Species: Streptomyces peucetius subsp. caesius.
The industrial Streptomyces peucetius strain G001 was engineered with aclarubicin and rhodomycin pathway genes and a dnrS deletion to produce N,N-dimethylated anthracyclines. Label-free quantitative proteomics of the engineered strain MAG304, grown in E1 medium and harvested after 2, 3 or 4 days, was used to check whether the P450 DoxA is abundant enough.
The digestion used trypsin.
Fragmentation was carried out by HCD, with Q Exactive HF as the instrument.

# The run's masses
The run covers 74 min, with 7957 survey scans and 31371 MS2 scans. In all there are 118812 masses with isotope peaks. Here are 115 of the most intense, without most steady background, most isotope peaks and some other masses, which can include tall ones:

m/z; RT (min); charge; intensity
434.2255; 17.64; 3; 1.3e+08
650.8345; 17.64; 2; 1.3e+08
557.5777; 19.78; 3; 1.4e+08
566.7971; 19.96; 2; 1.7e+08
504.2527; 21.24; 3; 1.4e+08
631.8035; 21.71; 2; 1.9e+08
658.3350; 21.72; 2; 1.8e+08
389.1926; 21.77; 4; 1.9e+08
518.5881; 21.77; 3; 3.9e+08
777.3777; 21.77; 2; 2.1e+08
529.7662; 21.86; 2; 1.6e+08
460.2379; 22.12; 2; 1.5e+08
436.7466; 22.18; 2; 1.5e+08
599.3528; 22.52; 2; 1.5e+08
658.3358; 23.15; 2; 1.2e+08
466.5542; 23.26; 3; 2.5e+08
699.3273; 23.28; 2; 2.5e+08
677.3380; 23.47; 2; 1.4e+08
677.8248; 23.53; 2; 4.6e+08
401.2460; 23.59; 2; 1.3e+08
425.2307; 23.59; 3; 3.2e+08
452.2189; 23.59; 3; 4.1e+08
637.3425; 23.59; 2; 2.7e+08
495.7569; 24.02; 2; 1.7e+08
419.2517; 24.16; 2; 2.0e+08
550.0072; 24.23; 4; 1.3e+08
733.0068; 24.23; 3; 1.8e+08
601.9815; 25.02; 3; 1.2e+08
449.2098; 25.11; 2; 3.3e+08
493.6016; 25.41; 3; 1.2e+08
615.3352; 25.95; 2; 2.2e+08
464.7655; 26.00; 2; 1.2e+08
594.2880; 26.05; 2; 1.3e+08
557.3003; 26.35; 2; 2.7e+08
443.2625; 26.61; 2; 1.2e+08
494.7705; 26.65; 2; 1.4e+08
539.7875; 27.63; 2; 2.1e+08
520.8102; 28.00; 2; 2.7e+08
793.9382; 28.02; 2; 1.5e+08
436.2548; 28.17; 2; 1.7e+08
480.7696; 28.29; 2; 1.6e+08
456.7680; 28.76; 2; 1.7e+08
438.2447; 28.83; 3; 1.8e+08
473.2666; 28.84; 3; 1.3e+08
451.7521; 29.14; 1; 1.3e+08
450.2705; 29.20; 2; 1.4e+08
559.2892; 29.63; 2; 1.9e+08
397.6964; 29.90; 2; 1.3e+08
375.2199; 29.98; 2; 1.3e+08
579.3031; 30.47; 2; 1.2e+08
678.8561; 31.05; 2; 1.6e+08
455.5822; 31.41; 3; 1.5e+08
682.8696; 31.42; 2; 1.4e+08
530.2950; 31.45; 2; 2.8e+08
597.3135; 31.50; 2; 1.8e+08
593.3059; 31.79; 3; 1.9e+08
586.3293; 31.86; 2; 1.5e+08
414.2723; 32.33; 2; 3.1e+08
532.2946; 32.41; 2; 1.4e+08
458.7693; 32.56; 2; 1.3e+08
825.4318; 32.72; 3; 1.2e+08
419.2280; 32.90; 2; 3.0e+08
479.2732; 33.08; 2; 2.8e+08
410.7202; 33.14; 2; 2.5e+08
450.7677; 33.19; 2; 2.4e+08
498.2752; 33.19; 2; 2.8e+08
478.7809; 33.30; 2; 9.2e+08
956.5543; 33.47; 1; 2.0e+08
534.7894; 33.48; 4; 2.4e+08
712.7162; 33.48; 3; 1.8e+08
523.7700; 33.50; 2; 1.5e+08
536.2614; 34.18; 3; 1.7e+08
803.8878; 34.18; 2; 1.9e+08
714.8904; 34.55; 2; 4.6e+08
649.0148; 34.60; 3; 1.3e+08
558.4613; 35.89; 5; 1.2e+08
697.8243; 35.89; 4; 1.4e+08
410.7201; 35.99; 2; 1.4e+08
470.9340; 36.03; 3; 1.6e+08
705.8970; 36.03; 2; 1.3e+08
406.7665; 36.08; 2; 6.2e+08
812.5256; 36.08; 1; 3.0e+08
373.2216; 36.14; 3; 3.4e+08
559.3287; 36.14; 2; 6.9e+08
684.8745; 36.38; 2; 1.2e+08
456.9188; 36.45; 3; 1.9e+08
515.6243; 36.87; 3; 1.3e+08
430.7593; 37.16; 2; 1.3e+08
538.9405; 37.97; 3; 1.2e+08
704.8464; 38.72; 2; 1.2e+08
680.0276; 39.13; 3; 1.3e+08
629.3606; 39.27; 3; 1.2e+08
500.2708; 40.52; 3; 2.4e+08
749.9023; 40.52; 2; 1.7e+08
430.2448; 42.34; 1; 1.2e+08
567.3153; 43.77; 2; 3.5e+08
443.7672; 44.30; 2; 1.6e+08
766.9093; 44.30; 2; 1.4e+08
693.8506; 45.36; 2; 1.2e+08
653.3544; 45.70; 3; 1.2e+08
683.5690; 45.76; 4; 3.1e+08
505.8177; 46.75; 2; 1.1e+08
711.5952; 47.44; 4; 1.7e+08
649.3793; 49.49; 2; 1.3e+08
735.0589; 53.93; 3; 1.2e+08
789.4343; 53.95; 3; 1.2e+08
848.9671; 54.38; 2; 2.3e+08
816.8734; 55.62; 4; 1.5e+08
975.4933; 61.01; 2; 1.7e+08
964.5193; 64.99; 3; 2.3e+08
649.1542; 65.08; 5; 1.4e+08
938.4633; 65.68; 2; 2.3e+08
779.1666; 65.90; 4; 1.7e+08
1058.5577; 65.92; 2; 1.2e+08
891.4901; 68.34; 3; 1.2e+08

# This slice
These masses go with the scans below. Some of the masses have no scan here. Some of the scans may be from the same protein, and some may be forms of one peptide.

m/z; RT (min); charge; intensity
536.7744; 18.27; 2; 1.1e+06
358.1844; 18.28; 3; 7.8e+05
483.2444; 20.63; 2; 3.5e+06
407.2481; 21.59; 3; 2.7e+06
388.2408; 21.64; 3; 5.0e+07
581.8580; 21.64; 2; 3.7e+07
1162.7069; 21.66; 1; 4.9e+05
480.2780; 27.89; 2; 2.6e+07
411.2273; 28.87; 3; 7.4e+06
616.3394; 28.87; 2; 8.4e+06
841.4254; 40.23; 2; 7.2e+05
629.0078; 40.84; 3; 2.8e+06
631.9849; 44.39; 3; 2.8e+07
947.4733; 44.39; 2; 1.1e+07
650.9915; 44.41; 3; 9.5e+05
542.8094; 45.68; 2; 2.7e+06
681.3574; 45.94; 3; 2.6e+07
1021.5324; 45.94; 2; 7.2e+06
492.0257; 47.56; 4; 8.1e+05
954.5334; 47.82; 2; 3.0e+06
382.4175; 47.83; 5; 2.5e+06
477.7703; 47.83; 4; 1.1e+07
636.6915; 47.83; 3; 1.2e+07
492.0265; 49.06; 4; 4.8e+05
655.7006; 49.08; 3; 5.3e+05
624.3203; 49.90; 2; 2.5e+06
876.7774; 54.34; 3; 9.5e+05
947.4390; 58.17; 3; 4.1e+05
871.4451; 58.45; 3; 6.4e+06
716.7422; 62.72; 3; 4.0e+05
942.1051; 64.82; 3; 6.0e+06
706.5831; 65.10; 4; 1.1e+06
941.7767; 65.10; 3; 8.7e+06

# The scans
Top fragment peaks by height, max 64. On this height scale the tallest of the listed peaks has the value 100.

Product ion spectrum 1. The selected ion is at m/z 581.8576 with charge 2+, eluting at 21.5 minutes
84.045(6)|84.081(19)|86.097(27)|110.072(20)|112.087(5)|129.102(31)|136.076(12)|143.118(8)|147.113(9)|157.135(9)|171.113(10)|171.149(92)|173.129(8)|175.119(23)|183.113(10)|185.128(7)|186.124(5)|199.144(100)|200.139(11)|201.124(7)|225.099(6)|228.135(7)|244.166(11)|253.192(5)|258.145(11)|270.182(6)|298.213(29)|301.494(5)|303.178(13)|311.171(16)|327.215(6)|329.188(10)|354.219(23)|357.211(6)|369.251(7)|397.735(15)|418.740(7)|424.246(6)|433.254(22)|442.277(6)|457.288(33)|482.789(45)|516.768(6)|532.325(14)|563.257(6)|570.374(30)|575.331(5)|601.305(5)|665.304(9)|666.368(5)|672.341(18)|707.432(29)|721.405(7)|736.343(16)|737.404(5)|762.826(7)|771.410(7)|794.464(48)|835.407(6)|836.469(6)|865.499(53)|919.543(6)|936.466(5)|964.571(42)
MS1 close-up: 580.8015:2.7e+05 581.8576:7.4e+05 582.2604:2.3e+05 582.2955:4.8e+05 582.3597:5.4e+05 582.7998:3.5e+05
Peptide: VVVASHLGRPK
Probability correct: 99%
Also possible: none in contention
Source protein: Phosphoglycerate kinase (pgk, A0ABY6I3F0)
Fragment annotation: Imm-K-NH3 (84.081), Imm-L/I (86.097), Imm-H (110.072), Imm-R-NH3 (112.087), y(1)-H2O (129.102), int(VA-CO) (143.118), y(1) (147.113), int(VA) (171.113), a(2) (171.149), b(2) (199.144), int(SH) (225.099), y(2) (244.166), int(VAS) (258.145), int(VVA) (270.182), b(3) (298.213), int(LGR) (327.215), y(6)++ (354.219), int(VVAS) (357.211), b(4) (369.251), y(7)++ (397.735), y(8)-H2O++ (424.246), y(8)++ (433.254), y(4) (457.288), y(9)++ (482.789), y(10)++ (532.325), y(5) (570.374), b(6)-H2O (575.331), y(6) (707.432), y(7) (794.464), y(8) (865.499), b(9) (919.543), y(9) (964.571)

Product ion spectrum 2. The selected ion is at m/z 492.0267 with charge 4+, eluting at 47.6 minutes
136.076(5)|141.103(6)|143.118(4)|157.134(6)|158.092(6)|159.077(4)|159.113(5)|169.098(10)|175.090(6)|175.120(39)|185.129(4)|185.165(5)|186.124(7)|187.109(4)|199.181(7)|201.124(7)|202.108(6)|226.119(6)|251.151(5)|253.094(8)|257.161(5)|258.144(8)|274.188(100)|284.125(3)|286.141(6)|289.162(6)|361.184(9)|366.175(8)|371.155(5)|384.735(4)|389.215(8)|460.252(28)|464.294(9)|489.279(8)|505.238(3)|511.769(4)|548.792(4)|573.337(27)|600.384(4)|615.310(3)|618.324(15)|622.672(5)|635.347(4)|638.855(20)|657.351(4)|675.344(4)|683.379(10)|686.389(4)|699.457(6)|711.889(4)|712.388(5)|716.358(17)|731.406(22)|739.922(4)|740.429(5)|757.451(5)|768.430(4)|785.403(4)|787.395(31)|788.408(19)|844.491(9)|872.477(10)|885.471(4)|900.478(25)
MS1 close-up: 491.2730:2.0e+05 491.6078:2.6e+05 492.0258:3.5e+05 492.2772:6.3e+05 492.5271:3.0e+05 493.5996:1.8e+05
Peptide: VSDK[Carbamidomethyl]LGVIDHLLEKADR
Probability correct: 45%
Also possible: [Carbamidomethyl]-VSDKLGVIDHLLEKADR (confidence 20%)
Positional isomers that this scan does not fully resolve.
Source protein: Phosphoglycerate kinase (pgk, A0ABY6I3F0), if the peptide is right
Fragment annotation, assuming the first: y(1)-NH3 (158.092), a(2) (159.113), b(2)-H2O (169.098), y(1) (175.120), b(2) (187.109), b(3)-H2O (284.125), y(3) (361.184), y(4) (489.279), y(9)++ (548.792), y(5) (618.324), y(16)+++ (622.672), y(12)++ (683.379), y(6) (731.406), y(13)++ (739.922), y(13)++ M+1 (740.429), y(7) (844.491)

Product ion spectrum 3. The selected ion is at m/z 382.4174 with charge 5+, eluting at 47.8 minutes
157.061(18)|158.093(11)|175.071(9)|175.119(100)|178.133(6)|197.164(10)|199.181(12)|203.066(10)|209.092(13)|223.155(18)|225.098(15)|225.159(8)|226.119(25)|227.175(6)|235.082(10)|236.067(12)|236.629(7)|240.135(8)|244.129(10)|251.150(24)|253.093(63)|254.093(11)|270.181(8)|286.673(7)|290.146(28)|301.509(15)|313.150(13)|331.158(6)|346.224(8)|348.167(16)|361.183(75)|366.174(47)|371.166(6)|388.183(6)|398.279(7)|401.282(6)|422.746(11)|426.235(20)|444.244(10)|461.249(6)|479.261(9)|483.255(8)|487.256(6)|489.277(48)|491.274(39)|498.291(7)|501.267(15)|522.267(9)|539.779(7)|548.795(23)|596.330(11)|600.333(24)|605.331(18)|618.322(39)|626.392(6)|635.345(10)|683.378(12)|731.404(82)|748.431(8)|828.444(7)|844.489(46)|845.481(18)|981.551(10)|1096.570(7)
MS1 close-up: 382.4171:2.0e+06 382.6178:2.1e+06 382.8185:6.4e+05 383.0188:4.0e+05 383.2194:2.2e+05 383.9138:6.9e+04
Peptide: VSDKLGVIDHLLEKADR
Probability correct: 99%
Also possible: none in contention
Source protein: Phosphoglycerate kinase (pgk, A0ABY6I3F0)
Fragment annotation: y(1)-NH3 (158.093), int(SD-CO) (175.071), y(1) (175.119), int(LL-CO) (199.181), int(SD) (203.066), int(HL-CO) (223.155), int(DH-CO) (225.098), int(LL) (227.175), y(4)-NH3++ (236.629), int(DK) (244.129), int(HL) (251.150), int(DH) (253.093), int(LGV) (270.181), y(2) (290.146), int(SDK-H2O) (313.150), int(SDK) (331.158), y(3) (361.183), int(KLGV) (398.279), y(7)++ (422.746), int(SDKL) (444.244), int(IDHL) (479.261), y(4) (489.277), y(8)++ (491.274), y(9)-H2O++ (539.779), y(9)++ (548.795), y(10)-H2O++ (596.330), b(6) (600.333), y(10)++ (605.331), y(5) (618.322), y(12)++ (683.378), y(6) (731.404), y(7) (844.489), y(8) (981.551), y(9) (1096.570)

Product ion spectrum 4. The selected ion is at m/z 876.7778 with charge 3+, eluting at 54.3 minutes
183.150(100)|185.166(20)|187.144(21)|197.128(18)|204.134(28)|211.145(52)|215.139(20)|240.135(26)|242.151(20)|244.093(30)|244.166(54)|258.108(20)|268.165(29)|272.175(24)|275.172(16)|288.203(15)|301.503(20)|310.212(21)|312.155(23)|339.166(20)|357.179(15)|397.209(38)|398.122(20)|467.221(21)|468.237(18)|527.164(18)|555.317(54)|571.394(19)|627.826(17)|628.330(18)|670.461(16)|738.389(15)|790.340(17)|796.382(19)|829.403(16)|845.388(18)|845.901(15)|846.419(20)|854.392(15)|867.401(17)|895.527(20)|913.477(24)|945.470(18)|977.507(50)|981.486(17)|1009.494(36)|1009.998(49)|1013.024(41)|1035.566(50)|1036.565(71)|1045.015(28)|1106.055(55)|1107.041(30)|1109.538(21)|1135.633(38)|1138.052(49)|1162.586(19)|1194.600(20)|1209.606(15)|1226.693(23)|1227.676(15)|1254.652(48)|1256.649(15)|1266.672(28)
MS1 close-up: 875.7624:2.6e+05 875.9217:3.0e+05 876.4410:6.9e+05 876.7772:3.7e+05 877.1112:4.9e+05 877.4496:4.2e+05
Peptide: AAPLGEAGAAQVGSAFYSFSPAM[Oxidation]VRR with an M+1 precursor
Probability correct: 90%
Also possible: none in contention
Fragment annotation: b(3) (240.135), b(9) (738.389), y(14)++ (796.382), y(17)-CH4SO++ (913.477), y(17)++ (945.470), y(19)-CH4SO++ (977.507), y(19)++ (1009.494), y(19)++ M+1 (1009.998), y(20)-CH4SO++ (1013.024), y(20)++ (1045.015), y(22)-CH4SO++ (1106.055), y(21)++ (1109.538), y(22)++ (1138.052), b(14)-H2O (1162.586), y(23)++ (1194.600)

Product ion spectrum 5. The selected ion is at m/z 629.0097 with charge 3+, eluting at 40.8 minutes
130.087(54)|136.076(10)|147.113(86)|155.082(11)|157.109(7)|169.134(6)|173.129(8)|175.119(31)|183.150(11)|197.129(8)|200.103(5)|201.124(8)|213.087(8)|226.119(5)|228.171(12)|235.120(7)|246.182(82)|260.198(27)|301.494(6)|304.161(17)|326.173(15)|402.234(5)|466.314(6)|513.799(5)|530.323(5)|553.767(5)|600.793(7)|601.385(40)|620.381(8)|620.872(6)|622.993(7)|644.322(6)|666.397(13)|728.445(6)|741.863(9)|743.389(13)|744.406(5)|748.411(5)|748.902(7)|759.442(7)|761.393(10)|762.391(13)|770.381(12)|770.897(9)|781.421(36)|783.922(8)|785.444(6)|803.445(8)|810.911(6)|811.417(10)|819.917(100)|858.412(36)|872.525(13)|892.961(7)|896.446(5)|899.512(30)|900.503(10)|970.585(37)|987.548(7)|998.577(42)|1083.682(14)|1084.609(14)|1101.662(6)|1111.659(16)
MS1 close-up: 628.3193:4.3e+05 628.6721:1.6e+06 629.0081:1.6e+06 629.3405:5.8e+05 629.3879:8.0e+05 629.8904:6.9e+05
Peptide: no confident match

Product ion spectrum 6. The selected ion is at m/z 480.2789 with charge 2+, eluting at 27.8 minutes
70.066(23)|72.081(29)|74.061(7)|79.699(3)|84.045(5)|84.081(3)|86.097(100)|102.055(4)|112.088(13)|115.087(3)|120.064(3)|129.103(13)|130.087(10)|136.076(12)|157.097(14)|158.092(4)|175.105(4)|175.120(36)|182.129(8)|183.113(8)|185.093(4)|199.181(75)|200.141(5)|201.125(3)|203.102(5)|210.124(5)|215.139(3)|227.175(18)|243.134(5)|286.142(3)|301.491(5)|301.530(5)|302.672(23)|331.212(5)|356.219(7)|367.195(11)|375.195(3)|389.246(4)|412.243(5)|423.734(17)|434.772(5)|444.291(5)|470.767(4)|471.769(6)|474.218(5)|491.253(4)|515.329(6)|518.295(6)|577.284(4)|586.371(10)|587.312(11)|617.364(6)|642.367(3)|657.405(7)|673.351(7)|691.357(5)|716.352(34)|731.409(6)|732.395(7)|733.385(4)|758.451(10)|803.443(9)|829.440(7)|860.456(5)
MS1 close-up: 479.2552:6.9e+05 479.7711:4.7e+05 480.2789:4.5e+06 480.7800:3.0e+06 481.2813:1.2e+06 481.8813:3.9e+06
Peptide: LIELC[Carbamidomethyl]RR
Probability correct: 80%
Also possible: none in contention
Fragment annotation: Imm-E-H2O (84.045), Imm-L/I (86.097), Imm-E (102.055), Imm-R-NH3 (112.088), y(1)-NH3 (158.092), y(1) (175.120), a(2) (199.181), int(IE-CO) (215.139), b(2) (227.175), int(IE) (243.134), y(4)++ (302.672), b(3) (356.219), y(5)++ (367.195), y(6)++ (423.734), p-NH3++ (471.769), y(3)-NH3 (474.218), y(3) (491.253), y(4)-NH3 (587.312), y(5)-NH3 (716.352), y(5) (733.385), y(6)-NH3 (829.440)
Probable co-eluting peptide: VGADVEITR (2+), giving b(2) (157.097), y(4) (518.295), y(5) (617.364), y(6) (732.395), y(8) (860.456)

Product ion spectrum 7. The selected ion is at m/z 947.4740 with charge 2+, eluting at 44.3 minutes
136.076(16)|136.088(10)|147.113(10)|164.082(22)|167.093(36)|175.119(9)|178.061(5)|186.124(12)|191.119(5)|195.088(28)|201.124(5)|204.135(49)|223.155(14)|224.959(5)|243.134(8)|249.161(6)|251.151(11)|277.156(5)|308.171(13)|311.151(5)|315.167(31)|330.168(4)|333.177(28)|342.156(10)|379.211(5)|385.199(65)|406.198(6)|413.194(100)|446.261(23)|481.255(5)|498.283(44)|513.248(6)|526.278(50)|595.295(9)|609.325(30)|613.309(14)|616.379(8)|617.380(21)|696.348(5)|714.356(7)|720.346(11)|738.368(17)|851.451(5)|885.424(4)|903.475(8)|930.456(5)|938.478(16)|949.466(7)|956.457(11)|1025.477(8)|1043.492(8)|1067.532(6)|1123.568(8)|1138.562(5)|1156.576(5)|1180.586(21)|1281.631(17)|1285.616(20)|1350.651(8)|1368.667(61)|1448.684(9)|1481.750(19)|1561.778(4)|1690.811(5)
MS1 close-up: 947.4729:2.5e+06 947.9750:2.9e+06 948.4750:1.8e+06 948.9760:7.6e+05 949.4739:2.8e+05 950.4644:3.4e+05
Peptide: AFGHISTGGGASLEYLEGK
Probability correct: 99%
Also possible: none in contention
Source protein: Phosphoglycerate kinase (pgk, A0ABY6I3F0)
Fragment annotation: Imm-Y (136.076), y(1) (147.113), int(GH-CO) (167.093), y(2)-H2O (186.124), a(2) (191.119), int(GH) (195.088), int(IS) (201.124), y(2) (204.135), int(HI-CO) (223.155), int(LE) (243.134), int(YL-CO) (249.161), int(HI) (251.151), int(YL) (277.156), int(GHI) (308.171), y(3)-H2O (315.167), int(SLE) (330.168), y(3) (333.177), int(FGH) (342.156), a(4) (385.199), int(LEY) (406.198), b(4) (413.194), y(4) (446.261), a(5) (498.283), b(12)-H2O++ (513.248), b(5) (526.278), b(6)-H2O (595.295), y(5) (609.325), b(6) (613.309), b(7)-H2O (696.348), b(7) (714.356), y(6) (738.368), y(7) (851.451), b(10) (885.424), y(8) (938.478), b(11) (956.457), b(12)-H2O (1025.477), b(12) (1043.492), y(11) (1123.568), b(13)-H2O (1138.562), b(13) (1156.576), y(12) (1180.586), y(13) (1281.631), b(14) (1285.616), y(14)-H2O (1350.651), y(14) (1368.667), b(15) (1448.684), y(15) (1481.750), b(16) (1561.778), b(17) (1690.811)

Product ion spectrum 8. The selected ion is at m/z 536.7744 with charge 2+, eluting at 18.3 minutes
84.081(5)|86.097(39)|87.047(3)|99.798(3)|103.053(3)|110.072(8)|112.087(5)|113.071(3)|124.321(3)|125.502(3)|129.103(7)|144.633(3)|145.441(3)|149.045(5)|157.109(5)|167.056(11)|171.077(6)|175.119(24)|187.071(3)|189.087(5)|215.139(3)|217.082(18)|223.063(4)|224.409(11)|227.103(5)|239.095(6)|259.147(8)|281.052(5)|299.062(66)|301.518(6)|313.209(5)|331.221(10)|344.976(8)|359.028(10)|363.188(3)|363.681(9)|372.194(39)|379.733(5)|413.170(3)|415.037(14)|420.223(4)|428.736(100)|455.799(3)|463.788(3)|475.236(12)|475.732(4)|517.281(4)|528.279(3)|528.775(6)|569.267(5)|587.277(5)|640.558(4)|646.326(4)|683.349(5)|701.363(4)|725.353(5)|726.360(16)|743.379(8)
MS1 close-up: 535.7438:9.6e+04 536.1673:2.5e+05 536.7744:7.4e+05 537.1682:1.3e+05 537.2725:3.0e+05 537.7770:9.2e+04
Peptide: TDIPEGERR
Probability correct: 99%
Also possible: none in contention
Source protein: 10 kDa chaperonin (OGH68_13120, A0ABY6I900)
Fragment annotation: Imm-L/I (86.097), Imm-R-NH3 (112.087), y(1)-H2O (157.109), y(1) (175.119), int(EG) (187.071), a(2) (189.087), b(2) (217.082), int(PE) (227.103), y(4)++ (259.147), y(2)-H2O (313.209), y(2) (331.221), y(6)-H2O++ (363.188), y(6)-NH3++ (363.681), y(6)++ (372.194), int(PEGE) (413.170), y(7)-NH3++ (420.223), y(7)++ (428.736), y(4) (517.281), int(PEGER) (569.267), y(5) (646.326), y(6)-NH3 (726.360), y(6) (743.379)

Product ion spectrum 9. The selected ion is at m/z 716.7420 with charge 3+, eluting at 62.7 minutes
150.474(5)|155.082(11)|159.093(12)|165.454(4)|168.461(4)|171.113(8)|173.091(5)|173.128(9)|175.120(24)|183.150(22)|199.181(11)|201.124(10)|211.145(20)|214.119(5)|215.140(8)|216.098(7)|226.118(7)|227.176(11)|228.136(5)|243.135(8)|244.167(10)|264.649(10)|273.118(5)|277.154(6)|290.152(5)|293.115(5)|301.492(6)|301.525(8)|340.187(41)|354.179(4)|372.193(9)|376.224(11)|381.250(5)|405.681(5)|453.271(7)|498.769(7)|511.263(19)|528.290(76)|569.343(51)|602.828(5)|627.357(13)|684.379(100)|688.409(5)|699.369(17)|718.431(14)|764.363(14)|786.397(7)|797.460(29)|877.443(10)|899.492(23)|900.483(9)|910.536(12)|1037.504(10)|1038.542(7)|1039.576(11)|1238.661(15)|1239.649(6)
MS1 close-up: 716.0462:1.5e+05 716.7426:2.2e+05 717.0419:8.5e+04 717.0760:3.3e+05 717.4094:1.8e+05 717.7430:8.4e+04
Peptide: TVKDNVELPLEILGVPGAQR
Probability correct: 99%
Also possible: none in contention
Fragment annotation: int(PG) (155.082), int(LG) (171.113), a(2) (173.128), y(1) (175.120), int(LP-CO) (183.150), int(IL-CO) (199.181), b(2) (201.124), int(LP) (211.145), int(NV) (214.119), int(EL-CO) (215.140), int(PGA) (226.118), int(IL) (227.176), int(EL) (243.135), y(5)++ (264.649), int(ELP) (340.187), int(PGAQ) (354.179), int(ELPL) (453.271), b(9)++ (498.769), y(5)-NH3 (511.263), y(5) (528.290), y(6) (627.357), y(7) (684.379), b(7) (786.397), y(8) (797.460), b(8) (899.492), y(9) (910.536), y(10) (1039.576), b(11) (1238.661)

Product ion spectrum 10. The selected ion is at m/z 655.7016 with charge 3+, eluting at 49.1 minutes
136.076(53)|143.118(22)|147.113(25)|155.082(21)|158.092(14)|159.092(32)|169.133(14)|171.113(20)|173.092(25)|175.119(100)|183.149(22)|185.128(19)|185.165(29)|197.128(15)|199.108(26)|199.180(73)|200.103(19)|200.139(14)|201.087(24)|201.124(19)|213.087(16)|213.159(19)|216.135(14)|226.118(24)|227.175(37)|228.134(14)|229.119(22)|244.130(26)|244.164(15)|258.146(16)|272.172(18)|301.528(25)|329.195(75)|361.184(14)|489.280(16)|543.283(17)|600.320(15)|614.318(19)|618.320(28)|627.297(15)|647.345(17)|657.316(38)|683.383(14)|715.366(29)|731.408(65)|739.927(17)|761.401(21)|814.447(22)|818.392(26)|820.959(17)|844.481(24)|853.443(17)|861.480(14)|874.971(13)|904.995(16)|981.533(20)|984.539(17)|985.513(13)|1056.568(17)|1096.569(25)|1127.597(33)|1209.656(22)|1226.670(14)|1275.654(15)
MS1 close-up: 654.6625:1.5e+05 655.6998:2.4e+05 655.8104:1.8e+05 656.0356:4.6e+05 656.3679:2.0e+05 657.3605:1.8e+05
Relative to scan 3, this peptide measures about 57.03 Da heavier. Shared peaks include that scan's y(3), y(4), y(5), y(6), y(7), y(8), y(9) and y(12)++.
Peptide: [Carbamidomethyl]-VSDKLGVIDHLLEKADR
Probability correct: 90%
Also possible: none in contention
Source protein: Phosphoglycerate kinase (pgk, A0ABY6I3F0)
Fragment annotation: y(1)-NH3 (158.092), y(1) (175.119), a(2) (216.135), b(2)-H2O (226.118), b(2) (244.130), y(3) (361.184), y(4) (489.280), y(5)-H2O (600.320), y(5) (618.320), y(12)++ (683.383), y(6) (731.408), y(13)++ (739.927), y(7) (844.481), y(15)++ (861.480), y(16)++ (904.995), y(8) (981.533), b(9) (984.539), y(9) (1096.569), y(10) (1209.656)

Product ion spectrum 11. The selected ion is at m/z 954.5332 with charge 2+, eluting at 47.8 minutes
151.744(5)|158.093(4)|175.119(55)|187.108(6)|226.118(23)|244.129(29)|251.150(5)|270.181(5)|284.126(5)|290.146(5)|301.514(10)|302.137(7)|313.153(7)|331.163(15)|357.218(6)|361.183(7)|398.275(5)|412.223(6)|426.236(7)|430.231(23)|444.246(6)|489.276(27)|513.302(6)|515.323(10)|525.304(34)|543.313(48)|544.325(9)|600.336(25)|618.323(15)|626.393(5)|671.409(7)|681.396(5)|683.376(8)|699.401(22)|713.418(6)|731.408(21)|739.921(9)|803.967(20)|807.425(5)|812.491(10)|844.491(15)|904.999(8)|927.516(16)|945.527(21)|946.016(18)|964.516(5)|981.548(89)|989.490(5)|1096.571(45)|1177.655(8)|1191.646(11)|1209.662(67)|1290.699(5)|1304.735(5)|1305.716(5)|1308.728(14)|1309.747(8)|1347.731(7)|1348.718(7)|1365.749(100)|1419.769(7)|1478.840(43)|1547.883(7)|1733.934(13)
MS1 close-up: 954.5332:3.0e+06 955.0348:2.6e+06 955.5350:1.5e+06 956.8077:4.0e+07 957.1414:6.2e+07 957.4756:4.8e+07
The same neutral mass as scan 3, at another charge and at about the same time. The peaks in common include that scan's y(3), y(4), y(5), y(6), y(7), y(8), y(9) and y(12)++.
Peptide: VSDKLGVIDHLLEKADR
Probability correct: 99%
Also possible: none in contention
Source protein: Phosphoglycerate kinase (pgk, A0ABY6I3F0)
Fragment annotation: y(1)-NH3 (158.093), y(1) (175.119), b(2) (187.108), int(DK) (244.129), int(HL) (251.150), int(LGV) (270.181), b(3)-H2O (284.126), y(2) (290.146), b(3) (302.137), int(SDK-H2O) (313.153), int(SDK) (331.163), y(3) (361.183), int(KLGV) (398.275), b(4)-H2O (412.223), b(4) (430.231), int(SDKL) (444.246), y(4) (489.276), a(5) (515.323), b(5)-H2O (525.304), b(5) (543.313), b(6) (600.336), y(5) (618.323), a(7) (671.409), b(7)-H2O (681.396), y(12)++ (683.376), b(7) (699.401), y(6) (731.408), y(13)++ (739.921), y(14)++ (803.967), b(8) (812.491), y(7) (844.491), y(16)++ (904.999), b(9) (927.516), p-H2O++ (945.527), p-NH3++ (946.016), y(8)-NH3 (964.516), y(8) (981.548), y(9) (1096.571), b(11) (1177.655), y(10)-H2O (1191.646), y(10) (1209.662), y(11)-H2O (1290.699), y(11) (1308.728), y(12)-H2O (1347.731), y(12)-NH3 (1348.718), y(12) (1365.749), b(13) (1419.769), y(13) (1478.840), b(14) (1547.883), b(16) (1733.934)

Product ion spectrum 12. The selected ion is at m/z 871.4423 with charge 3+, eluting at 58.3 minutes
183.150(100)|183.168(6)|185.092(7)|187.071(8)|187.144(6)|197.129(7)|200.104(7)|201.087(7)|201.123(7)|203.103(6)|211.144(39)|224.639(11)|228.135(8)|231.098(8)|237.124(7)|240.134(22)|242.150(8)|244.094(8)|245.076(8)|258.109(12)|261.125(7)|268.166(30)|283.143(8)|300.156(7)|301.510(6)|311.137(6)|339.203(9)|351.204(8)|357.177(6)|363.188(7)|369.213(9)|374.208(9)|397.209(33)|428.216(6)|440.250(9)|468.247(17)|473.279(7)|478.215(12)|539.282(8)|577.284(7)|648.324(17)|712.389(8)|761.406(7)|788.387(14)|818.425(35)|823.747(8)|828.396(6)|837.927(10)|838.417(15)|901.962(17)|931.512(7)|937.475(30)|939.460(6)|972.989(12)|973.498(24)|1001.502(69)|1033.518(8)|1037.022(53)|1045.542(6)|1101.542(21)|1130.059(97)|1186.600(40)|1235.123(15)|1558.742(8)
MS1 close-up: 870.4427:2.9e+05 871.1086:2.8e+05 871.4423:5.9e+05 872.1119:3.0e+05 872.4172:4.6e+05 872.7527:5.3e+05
Peptide: AAPLGEAGAAQVGSAFYSFSPAMVRR with an M+1 precursor
Probability correct: 90%
Also possible: none in contention
Fragment annotation: int(PL-CO) (183.150), int(SP) (185.092), int(GE) (187.071), int(AQ) (200.104), int(EA) (201.087), int(PL) (211.144), int(QV) (228.135), b(3) (240.134), int(GEA) (258.109), int(PLG) (268.166), int(FY-CO) (283.143), int(LGE) (300.156), int(FY) (311.137), int(APLG) (339.203), int(PLGE) (397.209), int(PLGEA) (468.247), b(6) (539.282), y(6)-NH3 (712.389), y(14)++ (788.387), y(24)+++ (823.747), y(15)++ (837.927), y(16)++ (901.962), b(11) (937.475), y(18)++ (972.989), y(18)++ M+1 (973.498), y(19)++ (1001.502), y(9)-NH3 (1033.518), y(20)++ (1037.022), y(21)++ (1101.542), y(22)++ (1130.059), y(23)++ (1186.600), y(24)++ (1235.123), y(14)-NH3 (1558.742)

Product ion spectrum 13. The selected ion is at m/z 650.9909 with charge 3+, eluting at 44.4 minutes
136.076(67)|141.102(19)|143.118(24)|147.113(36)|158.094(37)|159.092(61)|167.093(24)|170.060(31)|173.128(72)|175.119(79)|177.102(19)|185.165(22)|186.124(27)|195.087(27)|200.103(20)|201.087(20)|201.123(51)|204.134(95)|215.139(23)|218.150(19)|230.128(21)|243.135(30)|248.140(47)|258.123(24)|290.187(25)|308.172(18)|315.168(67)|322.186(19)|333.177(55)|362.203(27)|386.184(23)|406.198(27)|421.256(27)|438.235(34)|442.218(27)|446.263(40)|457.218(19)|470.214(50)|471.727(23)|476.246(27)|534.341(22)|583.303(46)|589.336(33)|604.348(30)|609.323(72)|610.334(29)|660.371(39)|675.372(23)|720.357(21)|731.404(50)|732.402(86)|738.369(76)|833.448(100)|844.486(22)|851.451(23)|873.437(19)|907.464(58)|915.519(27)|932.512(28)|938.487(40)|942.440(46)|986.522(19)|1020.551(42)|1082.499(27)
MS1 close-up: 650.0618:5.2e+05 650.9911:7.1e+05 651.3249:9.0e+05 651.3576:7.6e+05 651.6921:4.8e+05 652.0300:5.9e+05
Peptide: [Carbamidomethyl]-AFGHISTGGGASLEYLEGK
Probability correct: 45%
Also possible: AFGH[Carbamidomethyl]ISTGGGASLEYLEGK (confidence 20%)
Positional isomers that this scan does not fully resolve.
Source protein: Phosphoglycerate kinase (pgk, A0ABY6I3F0), if the peptide is right
Fragment annotation, assuming the first: Imm-Y (136.076), y(1) (147.113), y(3)++ (167.093), int(IS-CO) (173.128), y(2)-H2O (186.124), int(GH) (195.087), int(IS) (201.123), y(2) (204.134), int(LE-CO) (215.139), int(LE) (243.135), a(2) (248.140), b(2)-H2O (258.123), int(GHI) (308.172), y(3)-H2O (315.168), y(3) (333.177), int(LEY) (406.198), a(4) (442.218), y(4) (446.263), b(4) (470.214), b(10)++ (471.727), b(5) (583.303), y(5) (609.323), y(6)-H2O (720.357), y(6) (738.369), y(7)-H2O (833.448), y(7) (851.451), y(8) (938.487), b(10) (942.440), b(12)-H2O (1082.499)

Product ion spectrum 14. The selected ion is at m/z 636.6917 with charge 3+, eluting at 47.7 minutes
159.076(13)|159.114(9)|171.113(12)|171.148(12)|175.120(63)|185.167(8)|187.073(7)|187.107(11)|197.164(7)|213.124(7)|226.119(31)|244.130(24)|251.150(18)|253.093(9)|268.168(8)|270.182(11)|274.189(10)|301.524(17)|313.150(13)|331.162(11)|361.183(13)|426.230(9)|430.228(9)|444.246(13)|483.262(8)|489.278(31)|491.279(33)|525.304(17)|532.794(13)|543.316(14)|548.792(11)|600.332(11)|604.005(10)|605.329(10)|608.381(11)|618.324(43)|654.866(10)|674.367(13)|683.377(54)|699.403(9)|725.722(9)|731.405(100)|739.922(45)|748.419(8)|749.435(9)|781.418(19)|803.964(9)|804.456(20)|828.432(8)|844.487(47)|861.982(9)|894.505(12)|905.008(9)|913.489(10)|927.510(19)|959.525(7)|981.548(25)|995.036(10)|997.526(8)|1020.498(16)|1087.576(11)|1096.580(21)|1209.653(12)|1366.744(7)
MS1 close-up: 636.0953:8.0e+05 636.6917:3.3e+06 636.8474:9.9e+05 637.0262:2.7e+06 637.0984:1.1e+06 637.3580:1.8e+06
The same neutral mass as scan 11, in a different charge state and at about the same time. Recurring here: scan 11's y(7), y(8), y(9), y(10), y(12)++, y(13)++, y(14)++ and y(16)++.
Peptide: VSDKLGVIDHLLEKADR
Probability correct: 99%
Also possible: none in contention
Source protein: Phosphoglycerate kinase (pgk, A0ABY6I3F0)
Fragment annotation: int(AD-CO) (159.076), a(2) (159.114), int(LG) (171.113), y(1) (175.120), int(AD) (187.073), b(2) (187.107), int(DK) (244.130), int(HL) (251.150), int(DH) (253.093), int(LGV) (270.182), int(SDK-H2O) (313.150), int(SDK) (331.162), y(3) (361.183), b(4) (430.228), int(SDKL) (444.246), y(4) (489.278), y(8)++ (491.279), b(5)-H2O (525.304), b(10)++ (532.794), b(5) (543.316), y(9)++ (548.792), b(6) (600.332), y(10)++ (605.329), y(5) (618.324), y(11)++ (654.866), y(12)-H2O++ (674.367), y(12)++ (683.377), b(7) (699.403), y(6) (731.405), y(13)++ (739.922), y(14)++ (803.964), y(7) (844.487), y(16)++ (905.008), b(9) (927.510), y(8) (981.548), y(9) (1096.580), y(10) (1209.653)

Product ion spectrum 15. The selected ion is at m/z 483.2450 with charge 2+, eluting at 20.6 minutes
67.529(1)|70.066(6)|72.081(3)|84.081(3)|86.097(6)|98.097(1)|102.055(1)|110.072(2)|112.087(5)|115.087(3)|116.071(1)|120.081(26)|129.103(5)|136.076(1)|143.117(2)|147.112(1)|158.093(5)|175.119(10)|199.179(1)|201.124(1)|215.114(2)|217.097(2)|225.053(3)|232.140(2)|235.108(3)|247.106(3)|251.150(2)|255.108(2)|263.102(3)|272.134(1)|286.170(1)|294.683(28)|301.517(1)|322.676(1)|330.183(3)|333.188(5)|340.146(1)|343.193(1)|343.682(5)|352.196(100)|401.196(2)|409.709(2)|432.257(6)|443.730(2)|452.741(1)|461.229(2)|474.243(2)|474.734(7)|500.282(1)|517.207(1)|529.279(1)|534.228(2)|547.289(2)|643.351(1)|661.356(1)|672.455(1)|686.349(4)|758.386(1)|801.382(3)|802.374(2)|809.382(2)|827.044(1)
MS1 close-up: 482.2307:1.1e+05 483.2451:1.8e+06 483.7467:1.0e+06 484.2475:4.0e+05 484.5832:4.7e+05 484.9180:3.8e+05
Peptide: FDDRVTGR
Probability correct: 99%
Also possible: none in contention
Fragment annotation: Imm-V (72.081), Imm-R-NH3 (112.087), Imm-F (120.081), y(1)-NH3 (158.093), y(1) (175.119), int(VT) (201.124), y(2)-NH3 (215.114), y(2) (232.140), a(2) (235.108), b(2) (263.102), int(DR) (272.134), y(5)-NH3++ (286.170), y(5)++ (294.683), y(3) (333.188), y(6)-H2O++ (343.193), y(6)-NH3++ (343.682), y(6)++ (352.196), y(7)-NH3++ (401.196), y(7)++ (409.709), y(4) (432.257), p-H2O++ (474.243), p-NH3++ (474.734), b(4)-NH3 (517.207), b(4) (534.228), y(7)-NH3 (801.382)

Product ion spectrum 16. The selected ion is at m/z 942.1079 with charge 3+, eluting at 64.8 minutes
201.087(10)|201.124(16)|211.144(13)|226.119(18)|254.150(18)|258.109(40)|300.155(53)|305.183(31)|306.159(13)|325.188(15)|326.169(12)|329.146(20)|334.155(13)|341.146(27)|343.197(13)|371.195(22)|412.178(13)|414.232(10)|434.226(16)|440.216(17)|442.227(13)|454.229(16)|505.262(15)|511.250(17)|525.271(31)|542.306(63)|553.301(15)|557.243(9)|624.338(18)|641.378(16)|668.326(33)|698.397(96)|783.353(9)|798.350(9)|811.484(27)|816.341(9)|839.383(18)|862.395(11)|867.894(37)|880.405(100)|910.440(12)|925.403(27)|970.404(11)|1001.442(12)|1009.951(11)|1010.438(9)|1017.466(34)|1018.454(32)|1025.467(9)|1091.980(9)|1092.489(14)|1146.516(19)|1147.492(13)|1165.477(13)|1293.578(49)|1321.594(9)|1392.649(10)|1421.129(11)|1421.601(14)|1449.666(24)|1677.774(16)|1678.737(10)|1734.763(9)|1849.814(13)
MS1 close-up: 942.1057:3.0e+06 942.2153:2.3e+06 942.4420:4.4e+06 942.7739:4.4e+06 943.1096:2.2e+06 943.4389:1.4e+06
Peptide: LADAATVFWN[Deamidated]GPMGVFEHPDYAEGTK
Probability correct: 99%
Also possible: none in contention
Source protein: Phosphoglycerate kinase (pgk, A0ABY6I3F0)
Fragment annotation: int(AE) (201.087), int(TV) (201.124), int(ADA) (258.109), b(3) (300.155), y(3) (305.183), int(FW-CO) (306.159), int(ADAA) (329.146), int(FW) (334.155), a(4) (343.197), b(4) (371.195), y(4) (434.226), b(5) (442.227), y(5) (505.262), b(6)-H2O (525.271), b(7)-H2O (624.338), y(6) (668.326), y(7) (783.353), y(15)++ (839.383), y(8)-H2O (862.395), y(16)++ (867.894), y(8) (880.405), y(17)++ (925.403), y(9) (1017.466), y(18)++ (1018.454), y(19)++ (1091.980), y(19)++ M+1 (1092.489), y(10) (1146.516), y(11) (1293.578), y(12) (1392.649), y(13) (1449.666), y(15) (1677.774), y(17) (1849.814)

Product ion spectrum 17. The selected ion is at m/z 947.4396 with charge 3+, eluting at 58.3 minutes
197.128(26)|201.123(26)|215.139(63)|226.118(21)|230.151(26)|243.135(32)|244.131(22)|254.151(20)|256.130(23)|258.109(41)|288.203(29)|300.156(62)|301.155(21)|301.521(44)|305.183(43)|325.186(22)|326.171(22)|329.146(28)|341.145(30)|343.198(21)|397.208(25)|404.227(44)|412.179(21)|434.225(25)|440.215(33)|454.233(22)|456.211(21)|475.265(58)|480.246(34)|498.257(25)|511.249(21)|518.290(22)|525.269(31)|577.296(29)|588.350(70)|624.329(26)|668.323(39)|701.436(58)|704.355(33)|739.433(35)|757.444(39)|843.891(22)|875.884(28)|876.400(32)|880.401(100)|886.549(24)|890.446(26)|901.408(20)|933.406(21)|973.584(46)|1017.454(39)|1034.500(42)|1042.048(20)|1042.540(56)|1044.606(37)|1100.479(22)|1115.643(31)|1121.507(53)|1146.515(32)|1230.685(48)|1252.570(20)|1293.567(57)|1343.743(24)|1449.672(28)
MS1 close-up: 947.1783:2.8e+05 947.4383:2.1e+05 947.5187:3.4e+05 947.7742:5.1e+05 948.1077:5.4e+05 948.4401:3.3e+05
Compared with scan 16, this peptide measures about 16.00 Da heavier. The peaks in common include scan 16's y(3), y(4), y(6), y(8), y(9), y(10), y(11) and y(13). Shifted by that mass, divided by the ion's charge: that scan's y(16)++ to 875.884, y(17)++ to 933.406.
Peptide: LADAATVFWN[Deamidated]GPM[Oxidation]GVFEHPDYAEGTK
Probability correct: 85%
Also possible: none in contention
Source protein: Phosphoglycerate kinase (pgk, A0ABY6I3F0)
Fragment annotation: y(2)-H2O (230.151), y(5)-H2O++ (244.131), int(ADA) (258.109), b(3) (300.156), y(3) (305.183), int(ADAA) (329.146), int(AATV) (343.198), y(4) (434.225), b(6)-H2O (525.269), b(7)-H2O (624.329), y(6) (668.323), y(16)-CH4SO++ (843.891), y(16)++ (875.884), y(8) (880.401), y(17)-CH4SO++ (901.408), y(17)++ (933.406), y(9) (1017.454), y(10) (1146.515), y(11) (1293.567), y(13) (1449.672)

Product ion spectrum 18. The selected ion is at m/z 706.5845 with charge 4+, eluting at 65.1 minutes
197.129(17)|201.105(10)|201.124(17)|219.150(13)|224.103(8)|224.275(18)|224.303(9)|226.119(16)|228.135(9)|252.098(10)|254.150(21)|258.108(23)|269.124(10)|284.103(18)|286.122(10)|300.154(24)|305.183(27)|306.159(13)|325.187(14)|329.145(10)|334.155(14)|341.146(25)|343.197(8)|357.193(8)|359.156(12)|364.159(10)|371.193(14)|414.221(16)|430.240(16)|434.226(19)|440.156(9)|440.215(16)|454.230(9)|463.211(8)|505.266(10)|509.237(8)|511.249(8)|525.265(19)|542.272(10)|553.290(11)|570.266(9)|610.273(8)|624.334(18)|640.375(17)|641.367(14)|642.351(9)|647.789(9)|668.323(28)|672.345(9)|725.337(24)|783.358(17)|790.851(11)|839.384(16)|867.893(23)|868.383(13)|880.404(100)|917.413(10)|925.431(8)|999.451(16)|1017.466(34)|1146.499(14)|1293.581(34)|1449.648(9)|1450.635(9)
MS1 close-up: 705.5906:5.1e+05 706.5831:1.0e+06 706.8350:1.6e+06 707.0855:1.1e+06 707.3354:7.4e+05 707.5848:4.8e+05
Against scan 16, the neutral mass is about 0.99 Da lighter. Recurring here: scan 16's y(7), y(8), y(9), y(10), y(11), y(13), y(15)++ and y(16)++.
Peptide: LADAATVFWNGPMGVFEHPDYAEGTK
Probability correct: 99%
Also possible: none in contention
Source protein: Phosphoglycerate kinase (pgk, A0ABY6I3F0)
Fragment annotation: int(TV) (201.124), int(ADA) (258.108), int(NGP) (269.124), int(GPM) (286.122), b(3) (300.154), y(3) (305.183), int(FW-CO) (306.159), int(ADAA) (329.145), int(FW) (334.155), a(4) (343.197), int(DAAT) (359.156), b(4) (371.193), y(4) (434.226), y(5) (505.266), y(9)++ (509.237), b(6)-H2O (525.265), b(7)-H2O (624.334), b(7) (642.351), y(6) (668.323), y(13)++ (725.337), y(7) (783.358), y(14)++ (790.851), y(15)++ (839.384), y(16)++ (867.893), y(8) (880.404), y(9)-H2O (999.451), y(9) (1017.466), y(10) (1146.499), y(11) (1293.581), y(13) (1449.648)

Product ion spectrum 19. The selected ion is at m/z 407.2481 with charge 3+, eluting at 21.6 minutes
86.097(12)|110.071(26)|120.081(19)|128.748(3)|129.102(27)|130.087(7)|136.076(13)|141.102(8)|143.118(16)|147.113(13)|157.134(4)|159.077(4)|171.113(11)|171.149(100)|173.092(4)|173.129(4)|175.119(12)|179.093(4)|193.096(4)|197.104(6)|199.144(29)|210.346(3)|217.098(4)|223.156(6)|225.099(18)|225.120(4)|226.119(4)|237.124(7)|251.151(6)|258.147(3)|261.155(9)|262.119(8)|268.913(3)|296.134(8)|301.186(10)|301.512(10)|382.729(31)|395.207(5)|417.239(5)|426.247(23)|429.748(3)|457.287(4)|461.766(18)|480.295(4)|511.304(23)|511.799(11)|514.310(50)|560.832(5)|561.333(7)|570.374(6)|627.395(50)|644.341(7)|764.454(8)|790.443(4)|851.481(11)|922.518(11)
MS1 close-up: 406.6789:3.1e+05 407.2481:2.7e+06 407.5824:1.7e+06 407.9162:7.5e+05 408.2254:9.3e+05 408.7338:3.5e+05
Peptide: no confident match

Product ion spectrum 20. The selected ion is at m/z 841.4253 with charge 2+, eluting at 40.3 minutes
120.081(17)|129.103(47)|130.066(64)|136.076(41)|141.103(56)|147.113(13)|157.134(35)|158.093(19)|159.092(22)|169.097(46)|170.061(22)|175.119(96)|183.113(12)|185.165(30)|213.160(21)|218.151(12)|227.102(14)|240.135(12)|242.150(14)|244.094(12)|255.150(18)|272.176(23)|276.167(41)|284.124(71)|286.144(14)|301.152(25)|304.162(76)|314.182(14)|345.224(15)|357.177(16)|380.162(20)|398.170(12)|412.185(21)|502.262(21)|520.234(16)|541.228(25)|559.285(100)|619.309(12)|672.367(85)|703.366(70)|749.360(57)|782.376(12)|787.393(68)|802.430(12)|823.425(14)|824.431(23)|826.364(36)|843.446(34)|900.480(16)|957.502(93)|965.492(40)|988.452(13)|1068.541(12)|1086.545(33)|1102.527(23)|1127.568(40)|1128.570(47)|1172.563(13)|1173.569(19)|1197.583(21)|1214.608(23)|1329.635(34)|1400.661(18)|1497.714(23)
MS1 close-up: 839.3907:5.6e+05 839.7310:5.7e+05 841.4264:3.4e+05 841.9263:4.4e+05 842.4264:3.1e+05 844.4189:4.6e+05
Peptide: AIPADQEGLDIGPETR
Probability correct: 99%
Also possible: none in contention
Source protein: Phosphoglycerate kinase (pgk, A0ABY6I3F0)
Fragment annotation: a(2) (157.134), y(1)-NH3 (158.093), y(1) (175.119), y(2) (276.167), int(PAD) (284.124), int(PADQ) (412.185), y(4) (502.262), int(PADQE) (541.228), y(5) (559.285), y(6) (672.367), y(14)++ (749.360), b(8) (782.376), y(7) (787.393), y(8) (900.480), y(9) (957.502), y(10)-H2O (1068.541), y(10) (1086.545), y(11)-NH3 (1197.583), y(11) (1214.608), y(12) (1329.635), y(13) (1400.661), y(14) (1497.714)

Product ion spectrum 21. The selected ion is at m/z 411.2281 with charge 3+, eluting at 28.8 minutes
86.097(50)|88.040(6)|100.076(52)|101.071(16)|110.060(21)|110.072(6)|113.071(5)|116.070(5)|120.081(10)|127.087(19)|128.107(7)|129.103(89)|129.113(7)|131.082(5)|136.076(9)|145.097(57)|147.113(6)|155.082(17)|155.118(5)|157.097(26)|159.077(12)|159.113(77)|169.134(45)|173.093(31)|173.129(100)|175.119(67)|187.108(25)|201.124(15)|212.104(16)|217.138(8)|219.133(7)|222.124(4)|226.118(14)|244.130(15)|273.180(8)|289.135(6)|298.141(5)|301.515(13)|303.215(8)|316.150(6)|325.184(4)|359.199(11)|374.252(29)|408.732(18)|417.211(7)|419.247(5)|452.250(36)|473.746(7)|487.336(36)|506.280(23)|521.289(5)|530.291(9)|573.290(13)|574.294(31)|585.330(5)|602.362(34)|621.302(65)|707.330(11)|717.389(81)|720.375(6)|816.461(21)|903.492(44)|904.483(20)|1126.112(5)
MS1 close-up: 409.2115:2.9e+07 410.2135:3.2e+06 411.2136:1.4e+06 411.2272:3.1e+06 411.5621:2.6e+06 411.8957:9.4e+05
Peptide: ATGVSVDDIAKR
Probability correct: 99%
Also possible: none in contention
Fragment annotation: Imm-L/I (86.097), Imm-D (88.040), int(GV-CO) (129.103), Imm-R (129.113), int(TG-CO) (131.082), a(2) (145.097), b(2)-H2O (155.082), int(GV) (157.097), int(TG) (159.077), int(VS-CO) (159.113), b(2) (173.093), y(1) (175.119), int(VS) (187.108), b(3)-H2O (212.104), int(GVS-H2O) (226.118), int(GVS) (244.130), y(2) (303.215), y(6)++ (359.199), y(3) (374.252), y(7)++ (408.732), y(8)++ (452.250), y(4) (487.336), y(10)-H2O++ (521.289), y(10)++ (530.291), y(5)-NH3 (585.330), y(5) (602.362), y(6) (717.389), y(7) (816.461), y(8) (903.492)
Probable co-eluting peptide: TVDSLMR (2+), giving b(2) (201.124), b(3) (316.150), y(3) (419.247), y(4) (506.280), y(5) (621.302), y(6) (720.375)

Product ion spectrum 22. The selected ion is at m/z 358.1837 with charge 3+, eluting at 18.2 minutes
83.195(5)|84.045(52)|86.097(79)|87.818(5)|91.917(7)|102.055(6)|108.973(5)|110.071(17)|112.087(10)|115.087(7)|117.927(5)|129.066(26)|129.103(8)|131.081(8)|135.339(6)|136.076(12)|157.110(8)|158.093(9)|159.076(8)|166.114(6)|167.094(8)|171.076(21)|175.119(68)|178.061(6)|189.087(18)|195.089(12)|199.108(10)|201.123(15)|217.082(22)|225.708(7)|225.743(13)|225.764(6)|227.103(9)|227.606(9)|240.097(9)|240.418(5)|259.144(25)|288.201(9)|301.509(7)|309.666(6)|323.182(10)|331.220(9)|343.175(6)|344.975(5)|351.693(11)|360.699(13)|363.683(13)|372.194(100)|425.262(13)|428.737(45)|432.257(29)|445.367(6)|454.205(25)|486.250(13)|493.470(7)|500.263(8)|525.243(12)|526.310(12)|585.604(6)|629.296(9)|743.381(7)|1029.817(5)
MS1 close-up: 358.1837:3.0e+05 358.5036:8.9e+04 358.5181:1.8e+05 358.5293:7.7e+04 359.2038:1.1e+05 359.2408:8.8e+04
Same neutral mass as scan 8, at another charge and at about the same time. Shared peaks include scan 8's b(2), y(1), y(2), y(4)++, y(6), y(6)++ and y(7)++.
Peptide: TDIPEGERR
Probability correct: 99%
Also possible: none in contention
Source protein: 10 kDa chaperonin (OGH68_13120, A0ABY6I900)
Fragment annotation: Imm-E-H2O (84.045), Imm-L/I (86.097), Imm-E (102.055), Imm-R-NH3 (112.087), y(1)-H2O (157.110), y(1)-NH3 (158.093), y(2)++ (166.114), y(1) (175.119), a(2) (189.087), int(PE-CO) (199.108), b(2) (217.082), int(PE) (227.103), y(4)++ (259.144), y(2) (331.220), int(GER) (343.175), y(6)-NH3++ (363.683), y(6)++ (372.194), y(7)++ (428.737), y(8)++ (486.250), y(4)-NH3 (500.263), y(5)-NH3 (629.296), y(6) (743.381)

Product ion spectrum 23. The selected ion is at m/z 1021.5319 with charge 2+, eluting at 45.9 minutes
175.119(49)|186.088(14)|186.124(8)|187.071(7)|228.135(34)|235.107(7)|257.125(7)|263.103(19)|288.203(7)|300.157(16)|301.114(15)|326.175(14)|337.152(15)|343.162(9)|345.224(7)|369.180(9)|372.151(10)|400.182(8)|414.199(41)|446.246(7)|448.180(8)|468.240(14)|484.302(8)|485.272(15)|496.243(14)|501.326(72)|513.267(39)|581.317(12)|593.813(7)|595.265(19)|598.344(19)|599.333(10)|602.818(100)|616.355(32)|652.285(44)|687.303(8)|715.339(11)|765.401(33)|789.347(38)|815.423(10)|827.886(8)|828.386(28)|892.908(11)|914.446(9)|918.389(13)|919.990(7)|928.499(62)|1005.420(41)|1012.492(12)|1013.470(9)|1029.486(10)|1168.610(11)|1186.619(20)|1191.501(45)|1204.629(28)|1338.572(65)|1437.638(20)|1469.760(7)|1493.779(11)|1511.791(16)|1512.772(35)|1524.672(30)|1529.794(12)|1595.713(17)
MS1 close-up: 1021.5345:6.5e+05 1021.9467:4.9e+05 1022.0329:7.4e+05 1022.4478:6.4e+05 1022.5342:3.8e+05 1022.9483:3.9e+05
Peptide: ADLNVPLDGTTITDDGRIR
Probability correct: 99%
Also possible: none in contention
Source protein: Phosphoglycerate kinase (pgk, A0ABY6I3F0)
Fragment annotation: y(1) (175.119), b(2) (187.071), int(LN) (228.135), y(2) (288.203), b(3) (300.157), int(DLN) (343.162), b(4) (414.199), y(4)-NH3 (484.302), a(5) (485.272), b(5)-NH3 (496.243), y(4) (501.326), b(5) (513.267), y(11)-H2O++ (593.813), y(5)-H2O (598.344), y(5)-NH3 (599.333), y(11)++ (602.818), y(5) (616.355), y(14)++ (765.401), y(17)-NH3++ (919.990), y(17)++ (928.499), y(11)-H2O (1186.619), y(11) (1204.629), y(14)-H2O (1511.791), y(14)-NH3 (1512.772), y(14) (1529.794)
Probable co-eluting peptide: FDGQASVFWSEHGPC[Carbamidomethyl]YR (2+), giving b(2) (263.103), b(4) (448.180), y(4) (595.265), y(5) (652.285), y(6) (789.347), y(7) (918.389), y(8) (1005.420), y(9) (1191.501), y(10) (1338.572), y(11) (1437.638), y(12) (1524.672), y(13) (1595.713)

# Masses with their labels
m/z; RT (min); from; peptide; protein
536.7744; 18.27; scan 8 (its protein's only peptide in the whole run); TDIPEGERR; 10 kDa chaperonin (A0ABY6I900) (rests on one peptide)
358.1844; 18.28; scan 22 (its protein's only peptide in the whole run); TDIPEGERR; 10 kDa chaperonin (A0ABY6I900) (rests on one peptide)
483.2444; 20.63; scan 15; FDDRVTGR; -
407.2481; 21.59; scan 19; no label; -
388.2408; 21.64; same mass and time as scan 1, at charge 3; VVVASHLGRPK; pgk
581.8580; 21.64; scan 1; VVVASHLGRPK; pgk
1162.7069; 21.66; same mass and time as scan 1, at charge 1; VVVASHLGRPK; pgk
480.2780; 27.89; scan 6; LIELC[Carbamidomethyl]RR (uncertain); -
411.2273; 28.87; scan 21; ATGVSVDDIAKR; -
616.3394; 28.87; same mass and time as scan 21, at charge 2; ATGVSVDDIAKR; -
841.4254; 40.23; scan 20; AIPADQEGLDIGPETR; pgk
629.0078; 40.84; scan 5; no label; -
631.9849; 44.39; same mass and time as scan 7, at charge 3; AFGHISTGGGASLEYLEGK; pgk
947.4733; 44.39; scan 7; AFGHISTGGGASLEYLEGK; pgk
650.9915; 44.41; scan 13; [Carbamidomethyl]-AFGHISTGGGASLEYLEGK (only a guess); pgk, if the peptide is right
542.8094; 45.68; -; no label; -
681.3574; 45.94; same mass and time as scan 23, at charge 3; ADLNVPLDGTTITDDGRIR; pgk
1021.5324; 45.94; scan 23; ADLNVPLDGTTITDDGRIR; pgk
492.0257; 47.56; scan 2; VSDK[Carbamidomethyl]LGVIDHLLEKADR (only a guess); pgk, if the peptide is right
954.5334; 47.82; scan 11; VSDKLGVIDHLLEKADR; pgk
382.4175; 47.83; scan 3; VSDKLGVIDHLLEKADR; pgk
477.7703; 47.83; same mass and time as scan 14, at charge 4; VSDKLGVIDHLLEKADR; pgk
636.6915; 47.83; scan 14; VSDKLGVIDHLLEKADR; pgk
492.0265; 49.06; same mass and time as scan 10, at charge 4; [Carbamidomethyl]-VSDKLGVIDHLLEKADR; pgk
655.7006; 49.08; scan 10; [Carbamidomethyl]-VSDKLGVIDHLLEKADR; pgk
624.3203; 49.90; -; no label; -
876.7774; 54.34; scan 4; AAPLGEAGAAQVGSAFYSFSPAM[Oxidation]VRR with an M+1 precursor; -
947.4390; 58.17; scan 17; LADAATVFWN[Deamidated]GPM[Oxidation]GVFEHPDYAEGTK; pgk
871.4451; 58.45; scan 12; AAPLGEAGAAQVGSAFYSFSPAMVRR with an M+1 precursor; -
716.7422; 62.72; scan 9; TVKDNVELPLEILGVPGAQR; -
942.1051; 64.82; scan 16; LADAATVFWN[Deamidated]GPMGVFEHPDYAEGTK; pgk
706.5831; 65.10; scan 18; LADAATVFWNGPMGVFEHPDYAEGTK; pgk
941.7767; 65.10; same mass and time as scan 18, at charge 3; LADAATVFWNGPMGVFEHPDYAEGTK; pgk

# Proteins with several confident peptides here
- Scans 1, 3, 7, 10, 11, 14, 16, 17, 18, 20 and 23: 6 peptides of Phosphoglycerate kinase (pgk, A0ABY6I3F0). These scans cover residues 21-39, 55-65, 203-219, 295-310, 317-342 and 375-393 of its 403 residues. Scans 2 and 13 may belong here too.